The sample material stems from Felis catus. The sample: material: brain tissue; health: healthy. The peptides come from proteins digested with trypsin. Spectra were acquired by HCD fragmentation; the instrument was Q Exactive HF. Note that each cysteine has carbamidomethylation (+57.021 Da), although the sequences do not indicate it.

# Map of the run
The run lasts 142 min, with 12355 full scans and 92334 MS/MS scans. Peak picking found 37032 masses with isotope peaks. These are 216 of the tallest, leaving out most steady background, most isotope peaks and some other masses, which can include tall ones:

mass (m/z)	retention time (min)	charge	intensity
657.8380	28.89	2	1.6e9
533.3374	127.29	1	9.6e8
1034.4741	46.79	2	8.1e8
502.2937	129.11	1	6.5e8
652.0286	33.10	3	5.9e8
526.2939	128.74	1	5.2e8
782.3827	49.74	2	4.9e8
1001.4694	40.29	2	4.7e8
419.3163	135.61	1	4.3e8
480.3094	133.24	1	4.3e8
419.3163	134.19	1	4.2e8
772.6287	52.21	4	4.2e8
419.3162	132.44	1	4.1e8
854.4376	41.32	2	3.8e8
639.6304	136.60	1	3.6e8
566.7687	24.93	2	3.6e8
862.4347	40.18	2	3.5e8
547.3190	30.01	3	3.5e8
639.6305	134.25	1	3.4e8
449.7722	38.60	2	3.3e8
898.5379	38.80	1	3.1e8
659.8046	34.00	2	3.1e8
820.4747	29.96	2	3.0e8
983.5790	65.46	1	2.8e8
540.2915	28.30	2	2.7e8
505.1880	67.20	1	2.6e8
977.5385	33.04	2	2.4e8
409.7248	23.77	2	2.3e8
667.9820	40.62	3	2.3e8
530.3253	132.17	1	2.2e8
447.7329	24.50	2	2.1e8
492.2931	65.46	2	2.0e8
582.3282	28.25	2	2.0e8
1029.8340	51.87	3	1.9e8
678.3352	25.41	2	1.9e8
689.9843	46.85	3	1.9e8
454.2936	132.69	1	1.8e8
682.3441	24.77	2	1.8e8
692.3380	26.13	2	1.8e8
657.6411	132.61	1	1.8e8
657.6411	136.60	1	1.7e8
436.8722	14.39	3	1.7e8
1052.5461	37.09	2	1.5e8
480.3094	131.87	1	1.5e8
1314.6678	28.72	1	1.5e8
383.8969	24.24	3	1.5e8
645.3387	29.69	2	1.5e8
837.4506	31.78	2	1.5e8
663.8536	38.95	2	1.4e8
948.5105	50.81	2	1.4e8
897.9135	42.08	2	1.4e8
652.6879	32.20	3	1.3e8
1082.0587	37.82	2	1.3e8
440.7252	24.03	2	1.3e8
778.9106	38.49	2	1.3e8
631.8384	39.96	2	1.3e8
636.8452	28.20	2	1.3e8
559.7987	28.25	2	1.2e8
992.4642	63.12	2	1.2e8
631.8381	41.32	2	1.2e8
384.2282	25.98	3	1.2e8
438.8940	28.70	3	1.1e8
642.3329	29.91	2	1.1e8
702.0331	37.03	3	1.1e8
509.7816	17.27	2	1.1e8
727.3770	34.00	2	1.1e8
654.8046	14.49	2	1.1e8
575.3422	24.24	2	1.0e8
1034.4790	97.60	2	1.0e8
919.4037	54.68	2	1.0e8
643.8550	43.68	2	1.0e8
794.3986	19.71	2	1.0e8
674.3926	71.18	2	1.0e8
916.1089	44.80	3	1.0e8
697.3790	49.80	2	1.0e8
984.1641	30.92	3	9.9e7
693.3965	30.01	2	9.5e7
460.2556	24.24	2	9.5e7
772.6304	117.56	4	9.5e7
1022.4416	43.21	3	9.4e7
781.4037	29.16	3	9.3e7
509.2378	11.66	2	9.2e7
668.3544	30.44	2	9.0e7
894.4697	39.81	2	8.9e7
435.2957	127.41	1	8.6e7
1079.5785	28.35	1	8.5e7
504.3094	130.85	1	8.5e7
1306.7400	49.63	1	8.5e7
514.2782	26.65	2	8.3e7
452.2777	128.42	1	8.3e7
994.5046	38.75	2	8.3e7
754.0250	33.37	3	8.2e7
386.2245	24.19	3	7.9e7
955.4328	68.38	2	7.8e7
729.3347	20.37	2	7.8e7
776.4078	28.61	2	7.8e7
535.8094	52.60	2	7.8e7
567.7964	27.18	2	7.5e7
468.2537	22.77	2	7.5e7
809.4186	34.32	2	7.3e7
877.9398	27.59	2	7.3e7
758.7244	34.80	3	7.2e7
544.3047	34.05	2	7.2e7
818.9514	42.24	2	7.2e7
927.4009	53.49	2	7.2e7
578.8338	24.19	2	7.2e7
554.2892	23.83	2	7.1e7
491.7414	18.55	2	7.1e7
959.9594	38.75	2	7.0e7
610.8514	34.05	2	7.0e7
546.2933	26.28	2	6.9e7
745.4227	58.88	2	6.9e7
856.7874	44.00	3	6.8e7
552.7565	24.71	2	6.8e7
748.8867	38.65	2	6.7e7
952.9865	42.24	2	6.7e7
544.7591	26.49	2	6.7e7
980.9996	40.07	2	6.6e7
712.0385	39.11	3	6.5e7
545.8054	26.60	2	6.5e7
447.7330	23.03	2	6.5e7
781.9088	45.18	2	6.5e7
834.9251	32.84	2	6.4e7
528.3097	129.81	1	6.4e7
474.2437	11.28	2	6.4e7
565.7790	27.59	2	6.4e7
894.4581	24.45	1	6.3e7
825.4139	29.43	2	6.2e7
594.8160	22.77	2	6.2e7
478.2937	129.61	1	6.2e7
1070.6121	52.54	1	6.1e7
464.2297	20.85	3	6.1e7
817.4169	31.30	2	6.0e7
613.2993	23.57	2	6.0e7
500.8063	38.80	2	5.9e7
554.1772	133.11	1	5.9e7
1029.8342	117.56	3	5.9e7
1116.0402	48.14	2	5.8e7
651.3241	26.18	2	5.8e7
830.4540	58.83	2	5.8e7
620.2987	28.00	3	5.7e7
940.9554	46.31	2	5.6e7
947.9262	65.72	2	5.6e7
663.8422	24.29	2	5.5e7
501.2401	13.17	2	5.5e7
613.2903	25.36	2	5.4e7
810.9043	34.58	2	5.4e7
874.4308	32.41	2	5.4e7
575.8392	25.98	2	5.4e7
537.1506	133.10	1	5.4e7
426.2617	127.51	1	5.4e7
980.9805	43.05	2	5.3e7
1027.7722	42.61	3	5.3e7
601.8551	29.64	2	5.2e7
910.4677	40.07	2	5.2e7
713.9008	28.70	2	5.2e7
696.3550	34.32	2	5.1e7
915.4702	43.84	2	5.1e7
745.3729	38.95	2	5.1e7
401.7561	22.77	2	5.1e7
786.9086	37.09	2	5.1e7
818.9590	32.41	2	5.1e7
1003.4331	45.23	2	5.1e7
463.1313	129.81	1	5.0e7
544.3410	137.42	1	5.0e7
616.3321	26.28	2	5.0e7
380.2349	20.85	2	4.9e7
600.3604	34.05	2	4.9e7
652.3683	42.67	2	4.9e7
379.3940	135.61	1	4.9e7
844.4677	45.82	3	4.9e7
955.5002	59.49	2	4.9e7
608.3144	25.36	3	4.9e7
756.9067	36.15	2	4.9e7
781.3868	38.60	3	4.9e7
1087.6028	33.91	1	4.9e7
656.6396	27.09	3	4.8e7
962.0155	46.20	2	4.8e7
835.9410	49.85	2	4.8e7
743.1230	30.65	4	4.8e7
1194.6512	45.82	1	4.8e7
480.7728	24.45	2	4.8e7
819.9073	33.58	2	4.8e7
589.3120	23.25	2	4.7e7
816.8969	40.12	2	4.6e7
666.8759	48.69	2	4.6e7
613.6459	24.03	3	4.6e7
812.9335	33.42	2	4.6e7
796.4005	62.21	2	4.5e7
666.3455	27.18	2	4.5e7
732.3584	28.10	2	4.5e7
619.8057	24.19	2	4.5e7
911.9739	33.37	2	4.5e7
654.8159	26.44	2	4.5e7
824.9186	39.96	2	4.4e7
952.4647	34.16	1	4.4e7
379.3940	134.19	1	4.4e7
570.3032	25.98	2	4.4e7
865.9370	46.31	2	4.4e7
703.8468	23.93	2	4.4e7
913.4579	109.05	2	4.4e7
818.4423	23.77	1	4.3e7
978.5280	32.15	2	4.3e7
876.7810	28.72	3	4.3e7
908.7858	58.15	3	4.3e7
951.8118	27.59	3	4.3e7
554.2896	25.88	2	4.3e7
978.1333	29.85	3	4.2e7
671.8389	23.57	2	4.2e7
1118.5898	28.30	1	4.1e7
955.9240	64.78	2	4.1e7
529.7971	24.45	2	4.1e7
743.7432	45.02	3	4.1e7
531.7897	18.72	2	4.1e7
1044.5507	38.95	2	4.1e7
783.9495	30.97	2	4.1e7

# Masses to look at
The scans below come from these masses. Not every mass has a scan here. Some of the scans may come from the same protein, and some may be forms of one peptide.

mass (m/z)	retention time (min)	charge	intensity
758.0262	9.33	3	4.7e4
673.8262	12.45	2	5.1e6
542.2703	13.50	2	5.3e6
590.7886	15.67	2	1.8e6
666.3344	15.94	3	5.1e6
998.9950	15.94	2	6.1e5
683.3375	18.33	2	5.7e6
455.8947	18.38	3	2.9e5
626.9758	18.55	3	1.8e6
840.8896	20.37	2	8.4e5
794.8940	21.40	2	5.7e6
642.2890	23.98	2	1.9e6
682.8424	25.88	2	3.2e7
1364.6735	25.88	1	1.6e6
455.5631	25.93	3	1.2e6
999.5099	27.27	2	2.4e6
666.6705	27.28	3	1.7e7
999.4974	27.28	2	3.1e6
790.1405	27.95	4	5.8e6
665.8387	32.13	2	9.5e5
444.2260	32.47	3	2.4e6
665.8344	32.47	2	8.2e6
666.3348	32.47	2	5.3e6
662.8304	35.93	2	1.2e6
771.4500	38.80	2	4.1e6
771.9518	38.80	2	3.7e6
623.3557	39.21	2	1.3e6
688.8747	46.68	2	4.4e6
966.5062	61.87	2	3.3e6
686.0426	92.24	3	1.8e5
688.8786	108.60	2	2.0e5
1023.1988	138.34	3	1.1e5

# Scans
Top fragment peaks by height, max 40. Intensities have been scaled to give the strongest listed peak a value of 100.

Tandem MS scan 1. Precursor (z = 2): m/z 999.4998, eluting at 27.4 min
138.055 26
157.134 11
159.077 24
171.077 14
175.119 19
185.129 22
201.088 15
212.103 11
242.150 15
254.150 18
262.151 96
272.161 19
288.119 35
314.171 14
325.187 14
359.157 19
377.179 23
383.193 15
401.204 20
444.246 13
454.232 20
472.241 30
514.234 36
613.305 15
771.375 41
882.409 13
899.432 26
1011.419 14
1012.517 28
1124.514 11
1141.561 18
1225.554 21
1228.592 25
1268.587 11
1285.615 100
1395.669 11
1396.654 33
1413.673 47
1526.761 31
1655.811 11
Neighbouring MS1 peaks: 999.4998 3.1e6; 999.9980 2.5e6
Best hit: LASAELQGSELQGTVHDSR
Reliability: near certain, 99%
Close rivals: none
Protein: Ig-like domain-containing protein (BCAM, A0ABI7Y6U1)
Peak labels:
175.119,y1
262.151,y2
377.179,y3
514.234,y4
613.305,y5
771.375,y7
899.432,y8
1012.517,y9
1141.561,y10
1228.592,y11
1285.615,y12
1413.673,y13
1526.761,y14
1655.811,y15
185.129,b2
272.161,b3
472.241,b5
882.409,y8-NH3
1268.587,y12-NH3
1395.669,y13-H2O
1396.654,y13-NH3
254.150,b3-H2O
325.187,b4-H2O
454.232,b5-H2O
157.134,a2
444.246,a5
159.077,internal AS
201.088,internal AE
242.150,internal LQ
288.119,internal SAE
314.171,internal AEL
359.157,internal ASAE
401.204,internal SAEL

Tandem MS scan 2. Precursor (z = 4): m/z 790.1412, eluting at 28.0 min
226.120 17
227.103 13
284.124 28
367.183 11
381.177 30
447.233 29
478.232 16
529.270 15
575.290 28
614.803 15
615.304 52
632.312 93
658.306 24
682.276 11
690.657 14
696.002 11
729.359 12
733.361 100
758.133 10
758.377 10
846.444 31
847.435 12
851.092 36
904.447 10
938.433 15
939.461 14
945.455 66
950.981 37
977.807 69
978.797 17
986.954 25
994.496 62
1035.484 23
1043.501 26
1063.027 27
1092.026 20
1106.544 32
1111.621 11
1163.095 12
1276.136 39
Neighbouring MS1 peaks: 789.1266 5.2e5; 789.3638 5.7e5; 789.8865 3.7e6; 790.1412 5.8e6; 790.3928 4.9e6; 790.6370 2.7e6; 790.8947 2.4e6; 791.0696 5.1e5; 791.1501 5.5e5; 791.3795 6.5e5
Best hit: GAPPPGEPELSHSGSERPEQTGLLTGGASGGAR as its M+1 isotope
Reliability: very likely, 90%
Close rivals: none
Protein: Ig-like domain-containing protein (BCAM, A0ABI7Y6U1)
Peak labels:
447.233,y5
575.290,y7
632.312,y8
733.361,y9
367.183,y9(2+)
846.444,y10
950.981,y20(2+)
994.496,y21(2+)
1063.027,y22(2+)
1106.544,y23(2+)
1163.095,y24(2+)
1276.136,y26(2+)
851.092,y26(3+)
977.807,y30(3+)
226.120,b3
227.103,internal EP
284.124,internal PGE
381.177,internal PPGE
478.232,internal PPPGE

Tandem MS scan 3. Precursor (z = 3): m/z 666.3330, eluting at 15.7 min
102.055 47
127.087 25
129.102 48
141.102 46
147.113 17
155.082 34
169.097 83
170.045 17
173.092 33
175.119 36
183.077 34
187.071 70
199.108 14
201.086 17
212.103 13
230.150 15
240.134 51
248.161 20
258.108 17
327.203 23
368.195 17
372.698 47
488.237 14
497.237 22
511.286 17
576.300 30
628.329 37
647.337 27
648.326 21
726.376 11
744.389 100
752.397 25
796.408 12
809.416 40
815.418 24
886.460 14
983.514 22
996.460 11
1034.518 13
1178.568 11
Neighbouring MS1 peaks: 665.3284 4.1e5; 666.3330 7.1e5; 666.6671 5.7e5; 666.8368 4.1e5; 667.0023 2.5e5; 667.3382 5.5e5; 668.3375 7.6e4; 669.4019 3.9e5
Best hit: EAGEPTKTEAPAAPAAQETK
Reliability: near certain, 99%
Close rivals: none
Protein: Brain abundant membrane attached signal protein 1 (BASP1, A0ABI7YMM6)
Peak labels:
147.113,y1
248.161,y2
576.300,y5
647.337,y6
744.389,y7
372.698,y7(2+)
815.418,y8
886.460,y9
983.514,y10
201.086,b2
258.108,b3
129.102,y1-H2O
230.150,y2-H2O
488.237,y4-NH3
726.376,y7-H2O
183.077,b2-H2O
996.460,b10-H2O
102.055,a1
173.092,a2
141.102,internal AP-CO
169.097,internal AP
187.071,internal GE
199.108,internal PT
240.134,internal APA
327.203,internal PTK
368.195,internal PAAQ
497.237,internal PAAQE
628.329,internal PTKTEA

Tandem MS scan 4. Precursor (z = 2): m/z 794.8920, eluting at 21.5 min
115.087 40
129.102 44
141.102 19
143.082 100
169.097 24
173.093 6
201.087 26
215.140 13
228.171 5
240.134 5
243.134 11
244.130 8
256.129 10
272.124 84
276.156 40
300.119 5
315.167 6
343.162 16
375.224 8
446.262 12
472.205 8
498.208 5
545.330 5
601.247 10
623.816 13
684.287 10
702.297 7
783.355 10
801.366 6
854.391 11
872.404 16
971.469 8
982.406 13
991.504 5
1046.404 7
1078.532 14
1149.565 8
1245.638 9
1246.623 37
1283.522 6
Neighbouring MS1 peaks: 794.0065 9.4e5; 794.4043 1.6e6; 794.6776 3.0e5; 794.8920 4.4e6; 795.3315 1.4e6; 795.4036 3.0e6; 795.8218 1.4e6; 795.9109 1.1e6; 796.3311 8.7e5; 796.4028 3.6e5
Best hit: AAEAPASSEQ[+0.9840]TVAVKE
Reliability: very likely, 90%
Close rivals: none
Protein: Brain abundant membrane attached signal protein 1 (BASP1, A0ABI7YMM6)
Peak labels:
276.156,y2
375.224,y3
446.262,y4
545.330,y5
991.504,y9
1078.532,y10
1149.565,y11
1246.623,y12
623.816,y12(2+)
143.082,b2
272.124,b3
343.162,b4
115.087,a2
244.130,a3
315.167,a4
141.102,internal AP-CO
169.097,internal AP
173.093,internal AE-CO
201.087,internal AE
228.171,internal VK
240.134,internal APA
256.129,internal PAS
472.205,internal PASSE
601.247,internal PASSEQ[+0.9840]

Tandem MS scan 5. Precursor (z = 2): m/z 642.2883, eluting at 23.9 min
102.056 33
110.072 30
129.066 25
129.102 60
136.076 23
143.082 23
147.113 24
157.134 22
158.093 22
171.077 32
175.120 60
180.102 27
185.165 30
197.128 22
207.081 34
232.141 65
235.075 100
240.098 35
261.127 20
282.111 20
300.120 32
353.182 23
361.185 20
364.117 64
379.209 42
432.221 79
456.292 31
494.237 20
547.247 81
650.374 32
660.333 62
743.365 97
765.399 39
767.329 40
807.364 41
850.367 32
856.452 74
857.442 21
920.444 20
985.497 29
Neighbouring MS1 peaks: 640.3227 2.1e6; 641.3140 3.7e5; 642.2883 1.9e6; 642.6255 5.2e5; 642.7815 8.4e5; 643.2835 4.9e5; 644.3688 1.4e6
Best hit: M[+15.9949]SEIM[+15.9949]IDAEGR
Reliability: near certain, 99%
Close rivals: none
Protein: dipeptidyl-peptidase IV (DPP8, A0ABI7YAX5)
Peak labels:
175.120,y1
232.141,y2
361.185,y3
432.221,y4
547.247,y5
660.333,y6
807.364,y7
920.444,y8
235.075,b2
364.117,b3
158.093,y1-NH3
743.365,y7-CH4SO
856.452,y8-CH4SO
985.497,y9-CH4SO
171.077,b2-CH4SO
300.120,b3-CH4SO
207.081,a2
261.127,internal IM[+15.9949]
102.056,E immonium

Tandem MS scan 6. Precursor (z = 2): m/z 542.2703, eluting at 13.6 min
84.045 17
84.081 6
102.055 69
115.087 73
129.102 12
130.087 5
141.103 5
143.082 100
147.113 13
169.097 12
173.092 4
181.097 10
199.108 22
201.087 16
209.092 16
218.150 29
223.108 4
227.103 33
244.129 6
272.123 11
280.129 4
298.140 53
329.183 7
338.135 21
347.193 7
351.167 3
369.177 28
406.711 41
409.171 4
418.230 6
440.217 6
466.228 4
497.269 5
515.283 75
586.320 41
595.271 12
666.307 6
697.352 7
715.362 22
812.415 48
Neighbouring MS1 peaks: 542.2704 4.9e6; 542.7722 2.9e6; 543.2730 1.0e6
Best hit: AAEPEAPAEAK
Reliability: near certain, 99%
Close rivals: none
Protein: Brain abundant membrane attached signal protein 1 (BASP1, A0ABI7YMM6)
Peak labels:
147.113,y1
218.150,y2
347.193,y3
418.230,y4
515.283,y5
586.320,y6
715.362,y7
812.415,y8
406.711,y8(2+)
143.082,b2
272.123,b3
369.177,b4
666.307,b7
129.102,y1-H2O
130.087,y1-NH3
329.183,y3-H2O
497.269,y5-H2O
697.352,y7-H2O
351.167,b4-H2O
115.087,a2
244.129,a3
141.103,internal AP-CO
169.097,internal AP
173.092,internal AE-CO
199.108,internal EP-CO
201.087,internal AE
209.092,internal EP-H2O
227.103,internal EP
280.129,internal AEP-H2O
298.140,internal AEP
466.228,internal PEAPA
595.271,internal PEAPAE
84.045,E-H2O immonium
84.081,K-NH3 immonium
102.055,E immonium

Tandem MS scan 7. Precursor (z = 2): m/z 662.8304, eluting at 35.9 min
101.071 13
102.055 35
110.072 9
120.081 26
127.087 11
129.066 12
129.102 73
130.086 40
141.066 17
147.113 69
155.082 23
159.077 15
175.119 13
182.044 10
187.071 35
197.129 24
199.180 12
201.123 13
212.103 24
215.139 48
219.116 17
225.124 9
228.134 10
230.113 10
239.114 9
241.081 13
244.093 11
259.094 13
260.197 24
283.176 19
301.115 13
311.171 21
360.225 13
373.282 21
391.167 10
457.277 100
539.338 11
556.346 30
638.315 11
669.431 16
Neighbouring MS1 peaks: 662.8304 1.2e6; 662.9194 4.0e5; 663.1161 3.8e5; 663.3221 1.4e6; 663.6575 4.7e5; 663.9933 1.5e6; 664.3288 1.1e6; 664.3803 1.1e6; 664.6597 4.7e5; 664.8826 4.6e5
Best hit: ADM[+15.9949]ENEFVLIK
Reliability: very likely, 90%
Close rivals: none
Protein: Keratin, type II cytoskeletal 8 (KRT8, A0ABI8AMH6) (or a close relative)
Peak labels:
147.113,y1
260.197,y2
373.282,y3
187.071,b2
129.102,y1-H2O
130.086,y1-NH3
159.077,a2
360.225,internal FVL
102.055,E immonium
120.081,F immonium

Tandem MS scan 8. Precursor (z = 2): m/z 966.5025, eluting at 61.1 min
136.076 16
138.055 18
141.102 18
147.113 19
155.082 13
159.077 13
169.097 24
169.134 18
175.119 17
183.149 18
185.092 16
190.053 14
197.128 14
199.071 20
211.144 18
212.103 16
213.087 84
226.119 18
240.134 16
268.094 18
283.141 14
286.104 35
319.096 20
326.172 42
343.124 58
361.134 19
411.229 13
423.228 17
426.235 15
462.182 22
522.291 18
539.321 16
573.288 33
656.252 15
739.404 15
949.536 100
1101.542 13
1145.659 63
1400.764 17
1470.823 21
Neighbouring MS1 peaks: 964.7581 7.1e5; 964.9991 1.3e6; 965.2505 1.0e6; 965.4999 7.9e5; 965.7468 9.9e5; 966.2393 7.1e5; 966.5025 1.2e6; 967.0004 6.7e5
Best hit: [+42.0106]-SSSGTPDLPVPLTNLTYK
Reliability: very likely, 90%
Close rivals: none
Protein: Aldehyde dehydrogenase domain-containing protein (ALDH1A1, A0ABI7Y9T4)
Peak labels:
147.113,y1
411.229,y3
739.404,y6
949.536,y8
1145.659,y10
1470.823,y13
361.134,b4
462.182,b5
199.071,b2-H2O
286.104,b3-H2O
343.124,b4-H2O
656.252,b7-H2O
159.077,internal GT
169.134,internal PV-CO
183.149,internal LP-CO
185.092,internal PD-CO
197.128,internal PV
211.144,internal LP
213.087,internal PD
326.172,internal PDL
423.228,internal PDLP
426.235,internal PLTN
522.291,internal PDLPV
539.321,internal PLTNL
136.076,Y immonium

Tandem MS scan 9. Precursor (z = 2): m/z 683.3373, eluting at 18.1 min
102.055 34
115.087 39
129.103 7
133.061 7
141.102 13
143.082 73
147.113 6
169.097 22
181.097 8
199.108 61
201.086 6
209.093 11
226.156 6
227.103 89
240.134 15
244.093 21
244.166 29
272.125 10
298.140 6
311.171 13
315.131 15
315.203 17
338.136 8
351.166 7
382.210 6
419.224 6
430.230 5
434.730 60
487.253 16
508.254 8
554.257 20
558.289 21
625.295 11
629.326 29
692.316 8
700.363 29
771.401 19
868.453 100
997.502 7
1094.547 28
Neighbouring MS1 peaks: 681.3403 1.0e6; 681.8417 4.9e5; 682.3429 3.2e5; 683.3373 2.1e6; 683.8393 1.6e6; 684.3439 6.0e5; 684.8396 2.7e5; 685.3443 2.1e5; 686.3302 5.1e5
Best hit: AAEPEPAAAAGDAPK
Reliability: near certain, 99%
Close rivals: none
Protein: Brain abundant membrane attached signal protein 1 (BASP1, A0ABI7YMM6)
Peak labels:
147.113,y1
244.166,y2
315.203,y3
430.230,y4
487.253,y5
558.289,y6
629.326,y7
700.363,y8
771.401,y9
868.453,y10
434.730,y10(2+)
997.502,y11
1094.547,y12
143.082,b2
272.125,b3
129.103,y1-H2O
226.156,y2-H2O
351.166,b4-H2O
115.087,a2
141.102,internal PA-CO
169.097,internal PA
199.108,internal EP-CO
201.086,internal AE
209.093,internal EP-H2O
227.103,internal EP
240.134,internal PAA
244.093,internal AGD
298.140,internal AEP
311.171,internal PAAA
315.131,internal AAGD
382.210,internal PAAAA
102.055,E immonium

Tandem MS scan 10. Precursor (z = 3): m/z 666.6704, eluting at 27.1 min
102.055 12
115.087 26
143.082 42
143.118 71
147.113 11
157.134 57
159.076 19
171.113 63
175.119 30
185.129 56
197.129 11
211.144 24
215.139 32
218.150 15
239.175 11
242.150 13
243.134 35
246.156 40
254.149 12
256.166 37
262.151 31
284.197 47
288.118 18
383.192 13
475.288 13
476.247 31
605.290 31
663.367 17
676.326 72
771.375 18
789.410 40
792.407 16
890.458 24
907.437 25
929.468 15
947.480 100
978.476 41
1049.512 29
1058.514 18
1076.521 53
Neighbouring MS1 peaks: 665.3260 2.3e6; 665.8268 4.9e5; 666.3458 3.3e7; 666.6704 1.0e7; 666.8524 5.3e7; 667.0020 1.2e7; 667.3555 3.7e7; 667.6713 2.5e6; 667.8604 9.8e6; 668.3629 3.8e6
Same neutral mass as scan 1, at another charge and at about the same time. The peaks in common include scan 1's b2, y1, y2 and y7.
Best hit: LASAELQGSELQGTVHDSR
Reliability: toss-up, 60%
Close rivals: none
Protein: Ig-like domain-containing protein (BCAM, A0ABI7Y6U1), if the peptide is right
Peak labels:
175.119,y1
262.151,y2
771.375,y7
907.437,y17(2+)
605.290,y17(3+)
185.129,b2
254.149,b3-H2O
157.134,a2
102.055,E immonium
Probably mixed in: GILAADESTGSIAK [z=2] - y1 147.113, b2 171.113, y2 218.150, b3 284.197, y5 475.288, y7 663.367, y8 792.407, y10 978.476, y11 1049.512

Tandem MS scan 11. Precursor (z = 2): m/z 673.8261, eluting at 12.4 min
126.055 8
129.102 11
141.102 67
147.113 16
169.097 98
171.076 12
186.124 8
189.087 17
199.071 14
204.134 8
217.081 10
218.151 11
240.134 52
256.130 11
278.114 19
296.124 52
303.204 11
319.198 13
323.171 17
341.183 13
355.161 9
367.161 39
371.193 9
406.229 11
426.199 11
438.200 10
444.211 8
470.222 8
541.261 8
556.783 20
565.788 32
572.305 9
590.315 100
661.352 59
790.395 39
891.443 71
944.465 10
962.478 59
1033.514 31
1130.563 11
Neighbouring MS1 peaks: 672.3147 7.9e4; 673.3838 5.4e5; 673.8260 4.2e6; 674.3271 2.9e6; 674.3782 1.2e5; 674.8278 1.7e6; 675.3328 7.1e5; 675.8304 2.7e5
Best hit: ESPAATEAPSSTAK
Reliability: near certain, 99%
Close rivals: none
Protein: Brain abundant membrane attached signal protein 1 (BASP1, A0ABI7YMM6)
Peak labels:
147.113,y1
218.151,y2
319.198,y3
406.229,y4
590.315,y6
661.352,y7
790.395,y8
891.443,y9
962.478,y10
1033.514,y11
1130.563,y12
565.788,y12(2+)
217.081,b2
129.102,y1-H2O
572.305,y6-H2O
944.465,y10-H2O
556.783,y12-H2O(2+)
199.071,b2-H2O
296.124,b3-H2O
367.161,b4-H2O
438.200,b5-H2O
189.087,a2
141.102,internal PA-CO
169.097,internal PA
240.134,internal PAA
256.130,internal SPA
341.183,internal PAAT
444.211,internal PSSTA
470.222,internal PAATE
541.261,internal PAATEA

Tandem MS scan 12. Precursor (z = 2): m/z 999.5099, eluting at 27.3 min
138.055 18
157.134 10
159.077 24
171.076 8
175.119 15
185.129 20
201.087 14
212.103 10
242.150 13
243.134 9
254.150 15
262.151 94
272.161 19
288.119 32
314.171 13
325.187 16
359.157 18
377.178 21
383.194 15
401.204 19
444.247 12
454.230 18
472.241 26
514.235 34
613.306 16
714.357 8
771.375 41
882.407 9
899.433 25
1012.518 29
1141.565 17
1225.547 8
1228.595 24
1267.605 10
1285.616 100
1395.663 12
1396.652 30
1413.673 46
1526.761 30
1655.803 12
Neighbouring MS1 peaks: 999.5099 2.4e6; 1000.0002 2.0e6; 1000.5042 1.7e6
The same precursor as scan 1 and at about the same time. Recurring here: scan 1's y8, y9, y10, y11, y12, y13, y14 and y15.
Best hit: LASAELQGSELQGTVHDSR
Reliability: near certain, 99%
Close rivals: none
Protein: Ig-like domain-containing protein (BCAM, A0ABI7Y6U1)
Peak labels:
175.119,y1
262.151,y2
377.178,y3
514.235,y4
613.306,y5
714.357,y6
771.375,y7
899.433,y8
1012.518,y9
1141.565,y10
1228.595,y11
1285.616,y12
1413.673,y13
1526.761,y14
1655.803,y15
185.129,b2
272.161,b3
472.241,b5
882.407,y8-NH3
1395.663,y13-H2O
1396.652,y13-NH3
254.150,b3-H2O
325.187,b4-H2O
454.230,b5-H2O
157.134,a2
444.247,a5
159.077,internal AS
201.087,internal AE
242.150,internal LQ
243.134,internal EL
288.119,internal SAE
314.171,internal AEL
359.157,internal ASAE
401.204,internal SAEL

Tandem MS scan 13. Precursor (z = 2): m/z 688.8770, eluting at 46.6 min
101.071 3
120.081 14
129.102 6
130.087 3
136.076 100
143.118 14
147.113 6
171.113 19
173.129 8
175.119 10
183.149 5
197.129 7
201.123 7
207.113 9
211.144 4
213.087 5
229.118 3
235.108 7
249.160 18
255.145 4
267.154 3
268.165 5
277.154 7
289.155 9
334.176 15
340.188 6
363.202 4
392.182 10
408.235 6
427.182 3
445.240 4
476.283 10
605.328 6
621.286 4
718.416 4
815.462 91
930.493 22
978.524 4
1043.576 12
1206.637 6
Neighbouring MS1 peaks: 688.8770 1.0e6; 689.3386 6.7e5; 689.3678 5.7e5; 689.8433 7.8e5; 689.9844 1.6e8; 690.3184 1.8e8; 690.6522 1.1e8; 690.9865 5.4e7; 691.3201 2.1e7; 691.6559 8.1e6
Best hit: VAYLDPLELSTR
Reliability: near certain, 99%
Close rivals: none
Protein: Ig-like domain-containing protein (BCAM, A0ABI7Y6U1)
Peak labels:
175.119,y1
363.202,y3
476.283,y4
605.328,y5
718.416,y6
815.462,y7
408.235,y7(2+)
930.493,y8
1043.576,y9
1206.637,y10
171.113,b2
334.176,b3
143.118,a2
173.129,internal LS-CO
183.149,internal PL-CO
201.123,internal LS
207.113,internal AY-CO
211.144,internal PL
213.087,internal DP
229.118,internal LD
235.108,internal AY
249.160,internal YL-CO
277.154,internal YL
340.188,internal PLE
392.182,internal YLD
136.076,Y immonium

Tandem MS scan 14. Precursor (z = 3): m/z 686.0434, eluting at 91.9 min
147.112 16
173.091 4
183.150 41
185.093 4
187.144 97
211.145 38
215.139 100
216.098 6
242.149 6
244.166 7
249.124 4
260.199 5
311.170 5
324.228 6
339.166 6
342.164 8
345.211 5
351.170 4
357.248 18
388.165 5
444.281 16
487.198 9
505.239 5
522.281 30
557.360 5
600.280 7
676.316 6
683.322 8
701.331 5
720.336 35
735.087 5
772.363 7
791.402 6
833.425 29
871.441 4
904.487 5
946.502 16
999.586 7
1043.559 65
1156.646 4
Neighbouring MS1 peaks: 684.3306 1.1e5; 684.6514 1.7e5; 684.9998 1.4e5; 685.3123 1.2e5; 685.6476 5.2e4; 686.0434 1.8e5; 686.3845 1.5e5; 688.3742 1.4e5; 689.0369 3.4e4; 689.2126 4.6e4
Best hit: P[+15.9949]GGMGAITAVSVNQSLLSPLK
Reliability: likely, 75%
Close rivals: PGGM[+15.9949]GAITAVSVNQSLLSPLK (long shot, 25%)
Protein: Keratin, type II cytoskeletal 8 (KRT8, A0ABI8AMH6) (or a close relative)
Peak labels (best match):
147.112,y1
260.199,y2
357.248,y3
444.281,y4
557.360,y5
999.586,y9
487.198,b6
600.280,b7
701.331,b8
772.363,b9
871.441,b10
683.322,b8-H2O

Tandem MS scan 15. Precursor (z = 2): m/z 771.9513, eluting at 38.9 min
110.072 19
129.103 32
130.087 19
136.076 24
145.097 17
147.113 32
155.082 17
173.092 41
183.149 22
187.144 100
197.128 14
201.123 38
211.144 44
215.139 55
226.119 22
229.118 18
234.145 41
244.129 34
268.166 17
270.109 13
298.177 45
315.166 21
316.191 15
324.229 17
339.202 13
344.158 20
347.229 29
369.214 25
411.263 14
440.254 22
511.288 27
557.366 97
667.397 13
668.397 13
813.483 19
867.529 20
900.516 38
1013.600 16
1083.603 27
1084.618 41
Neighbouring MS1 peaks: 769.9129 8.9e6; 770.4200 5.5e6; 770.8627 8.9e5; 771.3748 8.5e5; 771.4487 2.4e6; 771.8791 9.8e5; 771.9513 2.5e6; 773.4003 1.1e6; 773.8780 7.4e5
Best hit: TLTAAAISGAQPLLSK as its M+1 isotope
Reliability: near certain, 99%
Close rivals: none
Protein: Perilipin (PLIN3, A0ABI8AS21)
Peak labels:
147.113,y1
234.145,y2
347.229,y3
557.366,y5
813.483,y8
900.516,y9
1013.600,y10
215.139,b2
129.103,y1-H2O
130.087,y1-NH3
668.397,y6-NH3
197.128,b2-H2O
298.177,b3-H2O
369.214,b4-H2O
440.254,b5-H2O
511.288,b6-H2O
187.144,a2
145.097,internal TA-CO
155.082,internal TA-H2O
173.092,internal TA
183.149,internal PL-CO
201.123,internal IS
211.144,internal PL
226.119,internal QP
244.129,internal TAA
315.166,internal TAAA
324.229,internal PLL
339.202,internal QPL
344.158,internal SGAQ
411.263,internal PLLS

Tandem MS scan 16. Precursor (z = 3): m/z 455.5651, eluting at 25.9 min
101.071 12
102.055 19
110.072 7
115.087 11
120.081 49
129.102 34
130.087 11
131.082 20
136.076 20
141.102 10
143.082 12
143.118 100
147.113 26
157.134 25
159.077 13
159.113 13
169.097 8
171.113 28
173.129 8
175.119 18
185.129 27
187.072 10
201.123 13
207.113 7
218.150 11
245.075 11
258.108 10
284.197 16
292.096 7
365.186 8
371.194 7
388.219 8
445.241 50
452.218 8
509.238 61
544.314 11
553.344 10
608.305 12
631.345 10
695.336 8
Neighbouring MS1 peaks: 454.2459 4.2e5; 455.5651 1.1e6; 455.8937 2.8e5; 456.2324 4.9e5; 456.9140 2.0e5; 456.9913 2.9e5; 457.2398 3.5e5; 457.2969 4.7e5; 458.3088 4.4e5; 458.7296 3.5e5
Best hit: GILAADESVGSM[+15.9949]AK
Reliability: near certain, 99%
Close rivals: none
Protein: Fructose-bisphosphate aldolase (ALDOC, A0ABI7ZFD5)
Peak labels:
147.113,y1
218.150,y2
365.186,y3
452.218,y4
509.238,y5
608.305,y6
695.336,y7
171.113,b2
284.197,b3
129.102,y1-H2O
130.087,y1-NH3
201.123,y2-NH3
388.219,y4-CH4SO
445.241,y5-CH4SO
631.345,y7-CH4SO
143.118,a2
115.087,internal AA-CO
143.082,internal AA
157.134,internal LA-CO
159.077,internal AD-CO
185.129,internal LA
187.072,internal AD
245.075,internal DE
258.108,internal AAD
292.096,internal GSM[+15.9949]
371.194,internal LAAD
102.055,E immonium

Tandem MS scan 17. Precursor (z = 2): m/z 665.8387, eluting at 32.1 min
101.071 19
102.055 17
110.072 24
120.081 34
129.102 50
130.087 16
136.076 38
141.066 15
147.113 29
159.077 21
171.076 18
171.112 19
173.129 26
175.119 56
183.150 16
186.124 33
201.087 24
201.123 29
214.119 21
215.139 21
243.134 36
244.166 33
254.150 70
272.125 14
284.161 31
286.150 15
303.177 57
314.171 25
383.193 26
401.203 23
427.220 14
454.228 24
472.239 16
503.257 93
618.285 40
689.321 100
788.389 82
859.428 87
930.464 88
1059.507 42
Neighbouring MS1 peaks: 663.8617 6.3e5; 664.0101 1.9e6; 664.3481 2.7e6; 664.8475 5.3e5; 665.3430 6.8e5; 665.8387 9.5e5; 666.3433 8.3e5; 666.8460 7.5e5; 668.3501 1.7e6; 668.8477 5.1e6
Best hit: ASLEAAVADAEQR
Reliability: near certain, 99%
Close rivals: none
Protein: Keratin, type II cytoskeletal 8 (KRT8, A0ABI8AMH6) (or a close relative)
Peak labels:
175.119,y1
303.177,y2
503.257,y4
618.285,y5
689.321,y6
788.389,y7
859.428,y8
930.464,y9
1059.507,y10
159.077,b2
401.203,b4
472.239,b5
286.150,y2-NH3
141.066,b2-H2O
254.150,b3-H2O
383.193,b4-H2O
454.228,b5-H2O
244.166,a3
171.112,internal AV
173.129,internal SL-CO
201.087,internal EA
201.123,internal SL
215.139,internal LE-CO
243.134,internal LE
272.125,internal EAA
314.171,internal LEA
101.071,Q immonium
102.055,E immonium

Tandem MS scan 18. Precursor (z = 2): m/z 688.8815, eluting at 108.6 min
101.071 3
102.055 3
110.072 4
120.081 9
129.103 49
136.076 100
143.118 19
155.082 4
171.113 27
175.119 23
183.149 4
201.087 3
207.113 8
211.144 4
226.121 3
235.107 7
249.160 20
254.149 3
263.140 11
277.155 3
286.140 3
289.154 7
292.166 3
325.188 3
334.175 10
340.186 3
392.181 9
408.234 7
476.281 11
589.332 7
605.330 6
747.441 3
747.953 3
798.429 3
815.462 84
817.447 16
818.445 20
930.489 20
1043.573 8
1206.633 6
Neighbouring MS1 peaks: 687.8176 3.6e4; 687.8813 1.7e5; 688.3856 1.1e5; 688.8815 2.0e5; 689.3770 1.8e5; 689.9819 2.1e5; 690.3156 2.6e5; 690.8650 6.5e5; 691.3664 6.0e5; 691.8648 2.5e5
Same precursor as scan 13, but 62 min later. Recurring here: scan 13's y1, y4, y5, y7, y7(2+), y8, y9 and y10.
Best hit: VAYLDPLELSTR
Reliability: near certain, 99%
Close rivals: none
Protein: Ig-like domain-containing protein (BCAM, A0ABI7Y6U1)
Peak labels:
175.119,y1
476.281,y4
605.330,y5
815.462,y7
408.234,y7(2+)
930.489,y8
1043.573,y9
1206.633,y10
171.113,b2
334.175,b3
798.429,y7-NH3
143.118,a2
183.149,internal PL-CO
207.113,internal AY-CO
211.144,internal PL
235.107,internal AY
249.160,internal YL-CO
277.155,internal YL
340.186,internal PLE
392.181,internal YLD
102.055,E immonium
136.076,Y immonium

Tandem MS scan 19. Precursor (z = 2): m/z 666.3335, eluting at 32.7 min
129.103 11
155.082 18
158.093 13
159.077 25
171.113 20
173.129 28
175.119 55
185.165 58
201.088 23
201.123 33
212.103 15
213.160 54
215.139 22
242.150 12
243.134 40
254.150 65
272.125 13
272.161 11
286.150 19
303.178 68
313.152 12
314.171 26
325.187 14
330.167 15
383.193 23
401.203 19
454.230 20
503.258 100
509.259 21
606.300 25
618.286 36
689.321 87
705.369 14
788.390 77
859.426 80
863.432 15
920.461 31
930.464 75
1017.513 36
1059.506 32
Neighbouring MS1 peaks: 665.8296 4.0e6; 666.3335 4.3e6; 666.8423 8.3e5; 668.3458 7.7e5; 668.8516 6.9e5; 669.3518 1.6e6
Best hit: ASLEAAVADAEQR as its M+1 isotope
Reliability: near certain, 99%
Close rivals: none
Protein: Keratin, type II cytoskeletal 8 (KRT8, A0ABI8AMH6) (or a close relative)
Peak labels:
175.119,y1
303.178,y2
503.258,y4
618.286,y5
689.321,y6
788.390,y7
859.426,y8
930.464,y9
1059.506,y10
159.077,b2
272.161,b3
401.203,b4
158.093,y1-NH3
286.150,y2-NH3
254.150,b3-H2O
383.193,b4-H2O
454.230,b5-H2O
171.113,internal AV
173.129,internal SL-CO
201.088,internal EA
201.123,internal SL
215.139,internal LE-CO
242.150,internal AAV
243.134,internal LE
272.125,internal EAA
314.171,internal LEA
330.167,internal SLE

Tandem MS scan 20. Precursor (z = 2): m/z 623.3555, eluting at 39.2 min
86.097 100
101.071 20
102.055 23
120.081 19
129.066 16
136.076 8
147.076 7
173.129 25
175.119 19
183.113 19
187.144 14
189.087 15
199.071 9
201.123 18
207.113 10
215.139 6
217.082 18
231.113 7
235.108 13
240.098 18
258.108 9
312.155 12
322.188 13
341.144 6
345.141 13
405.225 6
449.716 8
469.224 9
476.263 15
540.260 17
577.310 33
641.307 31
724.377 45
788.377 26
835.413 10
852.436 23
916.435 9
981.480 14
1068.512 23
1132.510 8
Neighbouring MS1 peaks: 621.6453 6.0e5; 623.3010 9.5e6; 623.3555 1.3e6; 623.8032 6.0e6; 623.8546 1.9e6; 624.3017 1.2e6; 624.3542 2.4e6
Best hit: NTAQFSVLLPR
Reliability: toss-up, 60%
Close rivals: none
Protein: S-methyl-5'-thioadenosine phosphorylase (MTAP, A0ABI7Y5Y3), if the peptide is right
Peak labels:
175.119,y1
199.071,b2-NH3
86.097,L/I immonium
101.071,Q immonium
120.081,F immonium

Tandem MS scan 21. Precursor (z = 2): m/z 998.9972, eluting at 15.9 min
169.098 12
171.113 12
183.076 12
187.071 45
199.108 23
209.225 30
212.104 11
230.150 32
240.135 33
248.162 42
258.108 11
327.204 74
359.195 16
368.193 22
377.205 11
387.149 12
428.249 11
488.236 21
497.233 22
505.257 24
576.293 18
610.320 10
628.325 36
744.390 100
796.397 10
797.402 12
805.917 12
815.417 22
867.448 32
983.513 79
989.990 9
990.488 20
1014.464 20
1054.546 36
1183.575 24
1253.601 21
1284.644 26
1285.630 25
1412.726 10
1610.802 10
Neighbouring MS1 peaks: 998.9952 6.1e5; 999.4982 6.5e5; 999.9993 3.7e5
Same neutral mass as scan 3, in a different charge state and at about the same time. Recurring here: scan 3's b3, y2, y5, y7, y8 and y10.
Best hit: EAGEPTKTEAPAAPAAQETK
Reliability: near certain, 99%
Close rivals: none
Protein: Brain abundant membrane attached signal protein 1 (BASP1, A0ABI7YMM6)
Peak labels:
248.162,y2
377.205,y3
505.257,y4
576.293,y5
744.390,y7
815.417,y8
983.513,y10
1054.546,y11
1183.575,y12
1284.644,y13
1412.726,y14
1610.802,y16
805.917,y16(2+)
258.108,b3
387.149,b4
1014.464,b10
1253.601,b13
230.150,y2-H2O
359.195,y3-H2O
488.236,y4-NH3
797.402,y8-H2O
183.076,b2-H2O
796.397,b8-H2O
989.990,precursor-H2O(2+)
990.488,precursor-NH3(2+)
169.098,internal AP
171.113,internal PT-CO
187.071,internal GE
199.108,internal PT
240.135,internal APA
327.204,internal PTK
368.193,internal PAAQ
428.249,internal PTKT
497.233,internal PAAQE
628.325,internal PTKTEA

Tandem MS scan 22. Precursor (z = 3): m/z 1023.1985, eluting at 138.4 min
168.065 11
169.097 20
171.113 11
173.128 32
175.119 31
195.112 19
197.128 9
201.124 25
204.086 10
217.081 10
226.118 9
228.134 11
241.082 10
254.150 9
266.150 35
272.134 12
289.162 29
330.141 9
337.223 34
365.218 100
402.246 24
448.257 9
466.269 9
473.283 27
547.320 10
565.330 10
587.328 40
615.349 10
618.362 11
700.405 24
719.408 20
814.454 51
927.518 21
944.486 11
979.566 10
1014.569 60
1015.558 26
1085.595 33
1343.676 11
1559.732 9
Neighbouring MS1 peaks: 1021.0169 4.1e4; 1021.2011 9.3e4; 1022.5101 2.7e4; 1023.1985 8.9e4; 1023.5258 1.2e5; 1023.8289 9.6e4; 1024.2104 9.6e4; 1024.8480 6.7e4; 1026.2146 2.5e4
Best hit: TVPPAVPGVTFLSGGQSEEEASLNLNAINR
Reliability: very likely, 90%
Close rivals: none
Protein: Fructose-bisphosphate aldolase (ALDOC, A0ABI7ZFD5)
Peak labels:
175.119,y1
289.162,y2
402.246,y3
473.283,y4
587.328,y5
700.405,y6
814.454,y7
1014.569,y9
1085.595,y10
1343.676,y12
201.124,b2
466.269,b5
565.330,b6
719.408,b8
272.134,y2-NH3
448.257,b5-H2O
547.320,b6-H2O
173.128,a2
169.097,internal PA
171.113,internal AV
195.112,internal PP
197.128,internal VP
217.081,internal SE
228.134,internal LN
254.150,internal VPG
266.150,internal PPA
330.141,internal SGGQ
365.218,internal VPPA
615.349,internal PGVTFL

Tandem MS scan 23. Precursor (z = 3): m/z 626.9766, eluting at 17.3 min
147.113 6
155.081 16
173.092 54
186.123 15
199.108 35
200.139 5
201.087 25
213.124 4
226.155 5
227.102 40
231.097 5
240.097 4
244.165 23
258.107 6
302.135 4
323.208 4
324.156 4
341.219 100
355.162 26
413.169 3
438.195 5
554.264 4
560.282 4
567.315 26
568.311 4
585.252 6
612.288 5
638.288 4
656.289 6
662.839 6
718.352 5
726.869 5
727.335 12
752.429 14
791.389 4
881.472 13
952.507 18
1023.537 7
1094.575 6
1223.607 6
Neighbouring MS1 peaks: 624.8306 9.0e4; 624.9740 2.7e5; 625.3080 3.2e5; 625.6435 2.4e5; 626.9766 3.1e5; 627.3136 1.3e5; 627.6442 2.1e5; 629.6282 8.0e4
Best hit: AEPEQTEAAAEGKPEPPK
Reliability: near certain, 99%
Close rivals: none
Protein: Brain abundant membrane attached signal protein 1 (BASP1, A0ABI7YMM6)
Peak labels:
147.113,y1
244.165,y2
341.219,y3
567.315,y5
752.429,y7
881.472,y8
952.507,y9
1023.537,y10
1094.575,y11
662.839,y13(2+)
726.869,y14(2+)
791.389,y15(2+)
560.282,y16(3+)
201.087,b2
656.289,b6
226.155,y2-H2O
323.208,y3-H2O
718.352,y14-NH3(2+)
173.092,a2
186.123,internal GK
199.108,internal EP-CO
227.102,internal EP
231.097,internal TE
240.097,internal EQ-H2O
258.107,internal EQ
302.135,internal TEA
324.156,internal PEP
355.162,internal PEQ
585.252,internal PEQTE

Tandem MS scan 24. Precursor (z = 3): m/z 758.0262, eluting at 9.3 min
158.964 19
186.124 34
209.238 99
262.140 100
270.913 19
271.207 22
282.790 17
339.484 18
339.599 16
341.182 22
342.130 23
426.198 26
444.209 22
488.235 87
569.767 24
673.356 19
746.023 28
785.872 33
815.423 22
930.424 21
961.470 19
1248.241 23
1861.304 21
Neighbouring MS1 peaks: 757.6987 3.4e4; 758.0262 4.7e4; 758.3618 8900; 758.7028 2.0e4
Best hit: EGKEEKPDKDGQDAAGKPEDK as its M+1 isotope
Reliability: very likely, 90%
Close rivals: none
Protein: Brain abundant membrane attached signal protein 1 (BASP1, A0ABI7YMM6)
Peak labels:
262.140,y2
488.235,y4
673.356,y6
815.423,y8
785.872,y15(2+)
444.209,b4
426.198,b4-H2O
569.767,b10-H2O(2+)
186.124,internal GK
341.182,internal KPD
342.130,internal PED

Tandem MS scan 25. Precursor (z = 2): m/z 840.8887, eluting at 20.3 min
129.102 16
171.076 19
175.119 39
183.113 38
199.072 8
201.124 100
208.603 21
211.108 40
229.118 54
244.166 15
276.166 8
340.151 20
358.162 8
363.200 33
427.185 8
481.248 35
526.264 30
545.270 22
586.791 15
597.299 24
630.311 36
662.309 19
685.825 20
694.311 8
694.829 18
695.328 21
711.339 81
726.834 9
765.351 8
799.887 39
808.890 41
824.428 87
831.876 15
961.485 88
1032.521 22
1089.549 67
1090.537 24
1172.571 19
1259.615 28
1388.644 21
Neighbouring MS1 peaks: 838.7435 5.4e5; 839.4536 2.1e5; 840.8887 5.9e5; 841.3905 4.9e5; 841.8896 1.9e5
Best hit: no confident match

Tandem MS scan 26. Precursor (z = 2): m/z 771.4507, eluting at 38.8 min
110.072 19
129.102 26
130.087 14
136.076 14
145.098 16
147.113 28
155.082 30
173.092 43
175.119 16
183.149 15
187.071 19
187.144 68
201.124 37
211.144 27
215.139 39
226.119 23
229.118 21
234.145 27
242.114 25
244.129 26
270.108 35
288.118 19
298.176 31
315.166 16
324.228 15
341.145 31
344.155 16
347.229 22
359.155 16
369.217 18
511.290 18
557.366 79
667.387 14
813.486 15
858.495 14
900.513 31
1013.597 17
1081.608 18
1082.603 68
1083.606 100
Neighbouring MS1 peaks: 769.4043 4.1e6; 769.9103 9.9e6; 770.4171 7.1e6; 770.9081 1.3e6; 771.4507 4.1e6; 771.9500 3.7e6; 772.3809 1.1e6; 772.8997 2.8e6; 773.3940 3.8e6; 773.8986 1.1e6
Best hit: TLTAAAISGAQPLLSK
Reliability: near certain, 99%
Close rivals: none
Protein: Perilipin (PLIN3, A0ABI8AS21)
Peak labels:
147.113,y1
234.145,y2
347.229,y3
557.366,y5
813.486,y8
900.513,y9
1013.597,y10
215.139,b2
129.102,y1-H2O
130.087,y1-NH3
298.176,b3-H2O
369.217,b4-H2O
511.290,b6-H2O
187.144,a2
145.098,internal TA-CO
155.082,internal TA-H2O
173.092,internal TA
183.149,internal PL-CO
201.124,internal IS
211.144,internal PL
226.119,internal QP
244.129,internal TAA
315.166,internal TAAA
324.228,internal PLL
344.155,internal SGAQ

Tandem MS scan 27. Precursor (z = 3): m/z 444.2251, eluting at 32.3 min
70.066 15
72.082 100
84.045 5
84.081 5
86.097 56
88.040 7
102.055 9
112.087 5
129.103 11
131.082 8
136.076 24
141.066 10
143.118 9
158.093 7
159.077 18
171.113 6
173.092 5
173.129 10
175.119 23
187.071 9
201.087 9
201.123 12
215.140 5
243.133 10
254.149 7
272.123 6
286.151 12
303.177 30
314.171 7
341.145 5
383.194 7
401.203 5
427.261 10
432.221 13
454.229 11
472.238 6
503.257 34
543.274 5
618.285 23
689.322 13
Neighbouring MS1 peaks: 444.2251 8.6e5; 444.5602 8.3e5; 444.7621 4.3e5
The same neutral mass as scan 17, in a different charge state and at about the same time. Recurring here: scan 17's b2, b4, b5, y1, y2, y4, y5 and y6.
Best hit: ASLEAAVADAEQR
Reliability: near certain, 99%
Close rivals: none
Protein: Keratin, type II cytoskeletal 8 (KRT8, A0ABI8AMH6) (or a close relative)
Peak labels:
175.119,y1
303.177,y2
432.221,y3
503.257,y4
618.285,y5
689.322,y6
159.077,b2
401.203,b4
472.238,b5
543.274,b6
158.093,y1-NH3
286.151,y2-NH3
141.066,b2-H2O
254.149,b3-H2O
383.194,b4-H2O
454.229,b5-H2O
131.082,a2
143.118,internal AV-CO
171.113,internal AV
173.092,internal EA-CO
173.129,internal SL-CO
187.071,internal AD
201.087,internal EA
201.123,internal SL
215.140,internal LE-CO
243.133,internal LE
272.123,internal EAA
314.171,internal LEA
72.082,V immonium
84.045,E-H2O immonium
86.097,L/I immonium
88.040,D immonium
102.055,E immonium
112.087,R-NH3 immonium

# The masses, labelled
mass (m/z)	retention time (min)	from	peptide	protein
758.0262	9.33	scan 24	EGKEEKPDKDGQDAAGKPEDK as its M+1 isotope	BASP1
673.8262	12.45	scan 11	ESPAATEAPSSTAK	BASP1
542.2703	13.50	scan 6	AAEPEAPAEAK	BASP1
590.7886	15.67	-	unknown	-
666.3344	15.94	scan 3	EAGEPTKTEAPAAPAAQETK	BASP1
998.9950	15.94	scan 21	EAGEPTKTEAPAAPAAQETK	BASP1
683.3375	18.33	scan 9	AAEPEPAAAAGDAPK	BASP1
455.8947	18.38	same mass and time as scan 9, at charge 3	AAEPEPAAAAGDAPK	BASP1
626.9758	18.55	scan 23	AEPEQTEAAAEGKPEPPK	BASP1
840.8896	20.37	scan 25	unknown	-
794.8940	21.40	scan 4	AAEAPASSEQ[+0.9840]TVAVKE	BASP1
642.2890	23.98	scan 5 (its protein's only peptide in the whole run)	M[+15.9949]SEIM[+15.9949]IDAEGR	DPP8 (rests on one peptide)
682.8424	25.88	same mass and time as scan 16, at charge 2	GILAADESVGSM[+15.9949]AK	ALDOC
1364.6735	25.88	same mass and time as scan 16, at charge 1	GILAADESVGSM[+15.9949]AK	ALDOC
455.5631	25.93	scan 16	GILAADESVGSM[+15.9949]AK	ALDOC
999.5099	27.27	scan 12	LASAELQGSELQGTVHDSR	BCAM
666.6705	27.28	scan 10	LASAELQGSELQGTVHDSR (uncertain)	BCAM, if the peptide is right
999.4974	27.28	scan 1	LASAELQGSELQGTVHDSR	BCAM
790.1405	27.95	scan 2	GAPPPGEPELSHSGSERPEQTGLLTGGASGGAR as its M+1 isotope	BCAM
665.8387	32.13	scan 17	ASLEAAVADAEQR	KRT8 (or a close relative)
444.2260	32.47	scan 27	ASLEAAVADAEQR	KRT8 (or a close relative)
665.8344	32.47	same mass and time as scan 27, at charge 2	ASLEAAVADAEQR	KRT8 (or a close relative)
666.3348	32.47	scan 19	ASLEAAVADAEQR as its M+1 isotope	KRT8 (or a close relative)
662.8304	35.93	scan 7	ADM[+15.9949]ENEFVLIK	KRT8 (or a close relative)
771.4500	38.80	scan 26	TLTAAAISGAQPLLSK	PLIN3
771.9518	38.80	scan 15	TLTAAAISGAQPLLSK as its M+1 isotope	PLIN3
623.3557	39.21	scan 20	NTAQFSVLLPR (uncertain)	MTAP, if the peptide is right
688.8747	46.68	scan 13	VAYLDPLELSTR	BCAM
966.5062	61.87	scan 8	[+42.0106]-SSSGTPDLPVPLTNLTYK	ALDH1A1
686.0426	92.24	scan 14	P[+15.9949]GGMGAITAVSVNQSLLSPLK (site uncertain)	KRT8 (or a close relative)
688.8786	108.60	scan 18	VAYLDPLELSTR	BCAM
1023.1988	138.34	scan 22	TVPPAVPGVTFLSGGQSEEEASLNLNAINR	ALDOC

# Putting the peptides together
- Scans 1, 2, 12, 13 and 18: 3 peptides of Ig-like domain-containing protein (BCAM, A0ABI7Y6U1). These scans cover residues 71-89, 351-362 and 579-611 of its 621 residues. Scan 10 may belong here too.
- Scans 3, 4, 6, 9, 11, 21, 23 and 24: 7 peptides of Brain abundant membrane attached signal protein 1 (BASP1, A0ABI7YMM6). These scans cover residues 73-93, 109-152, 159-178, 200-213 and 226-241 of its 241 residues.
- Scans 7, 14, 17, 19 and 27: 3 peptides of Keratin, type II cytoskeletal 8 (KRT8, A0ABI8AMH6). These scans cover residues 102-122, 232-242 and 374-386 of its 528 residues.
- Scans 16 and 22: 2 peptides of Fructose-bisphosphate aldolase (ALDOC, A0ABI7ZFD5). These scans cover residues 29-42 and 232-261 of its 336 residues.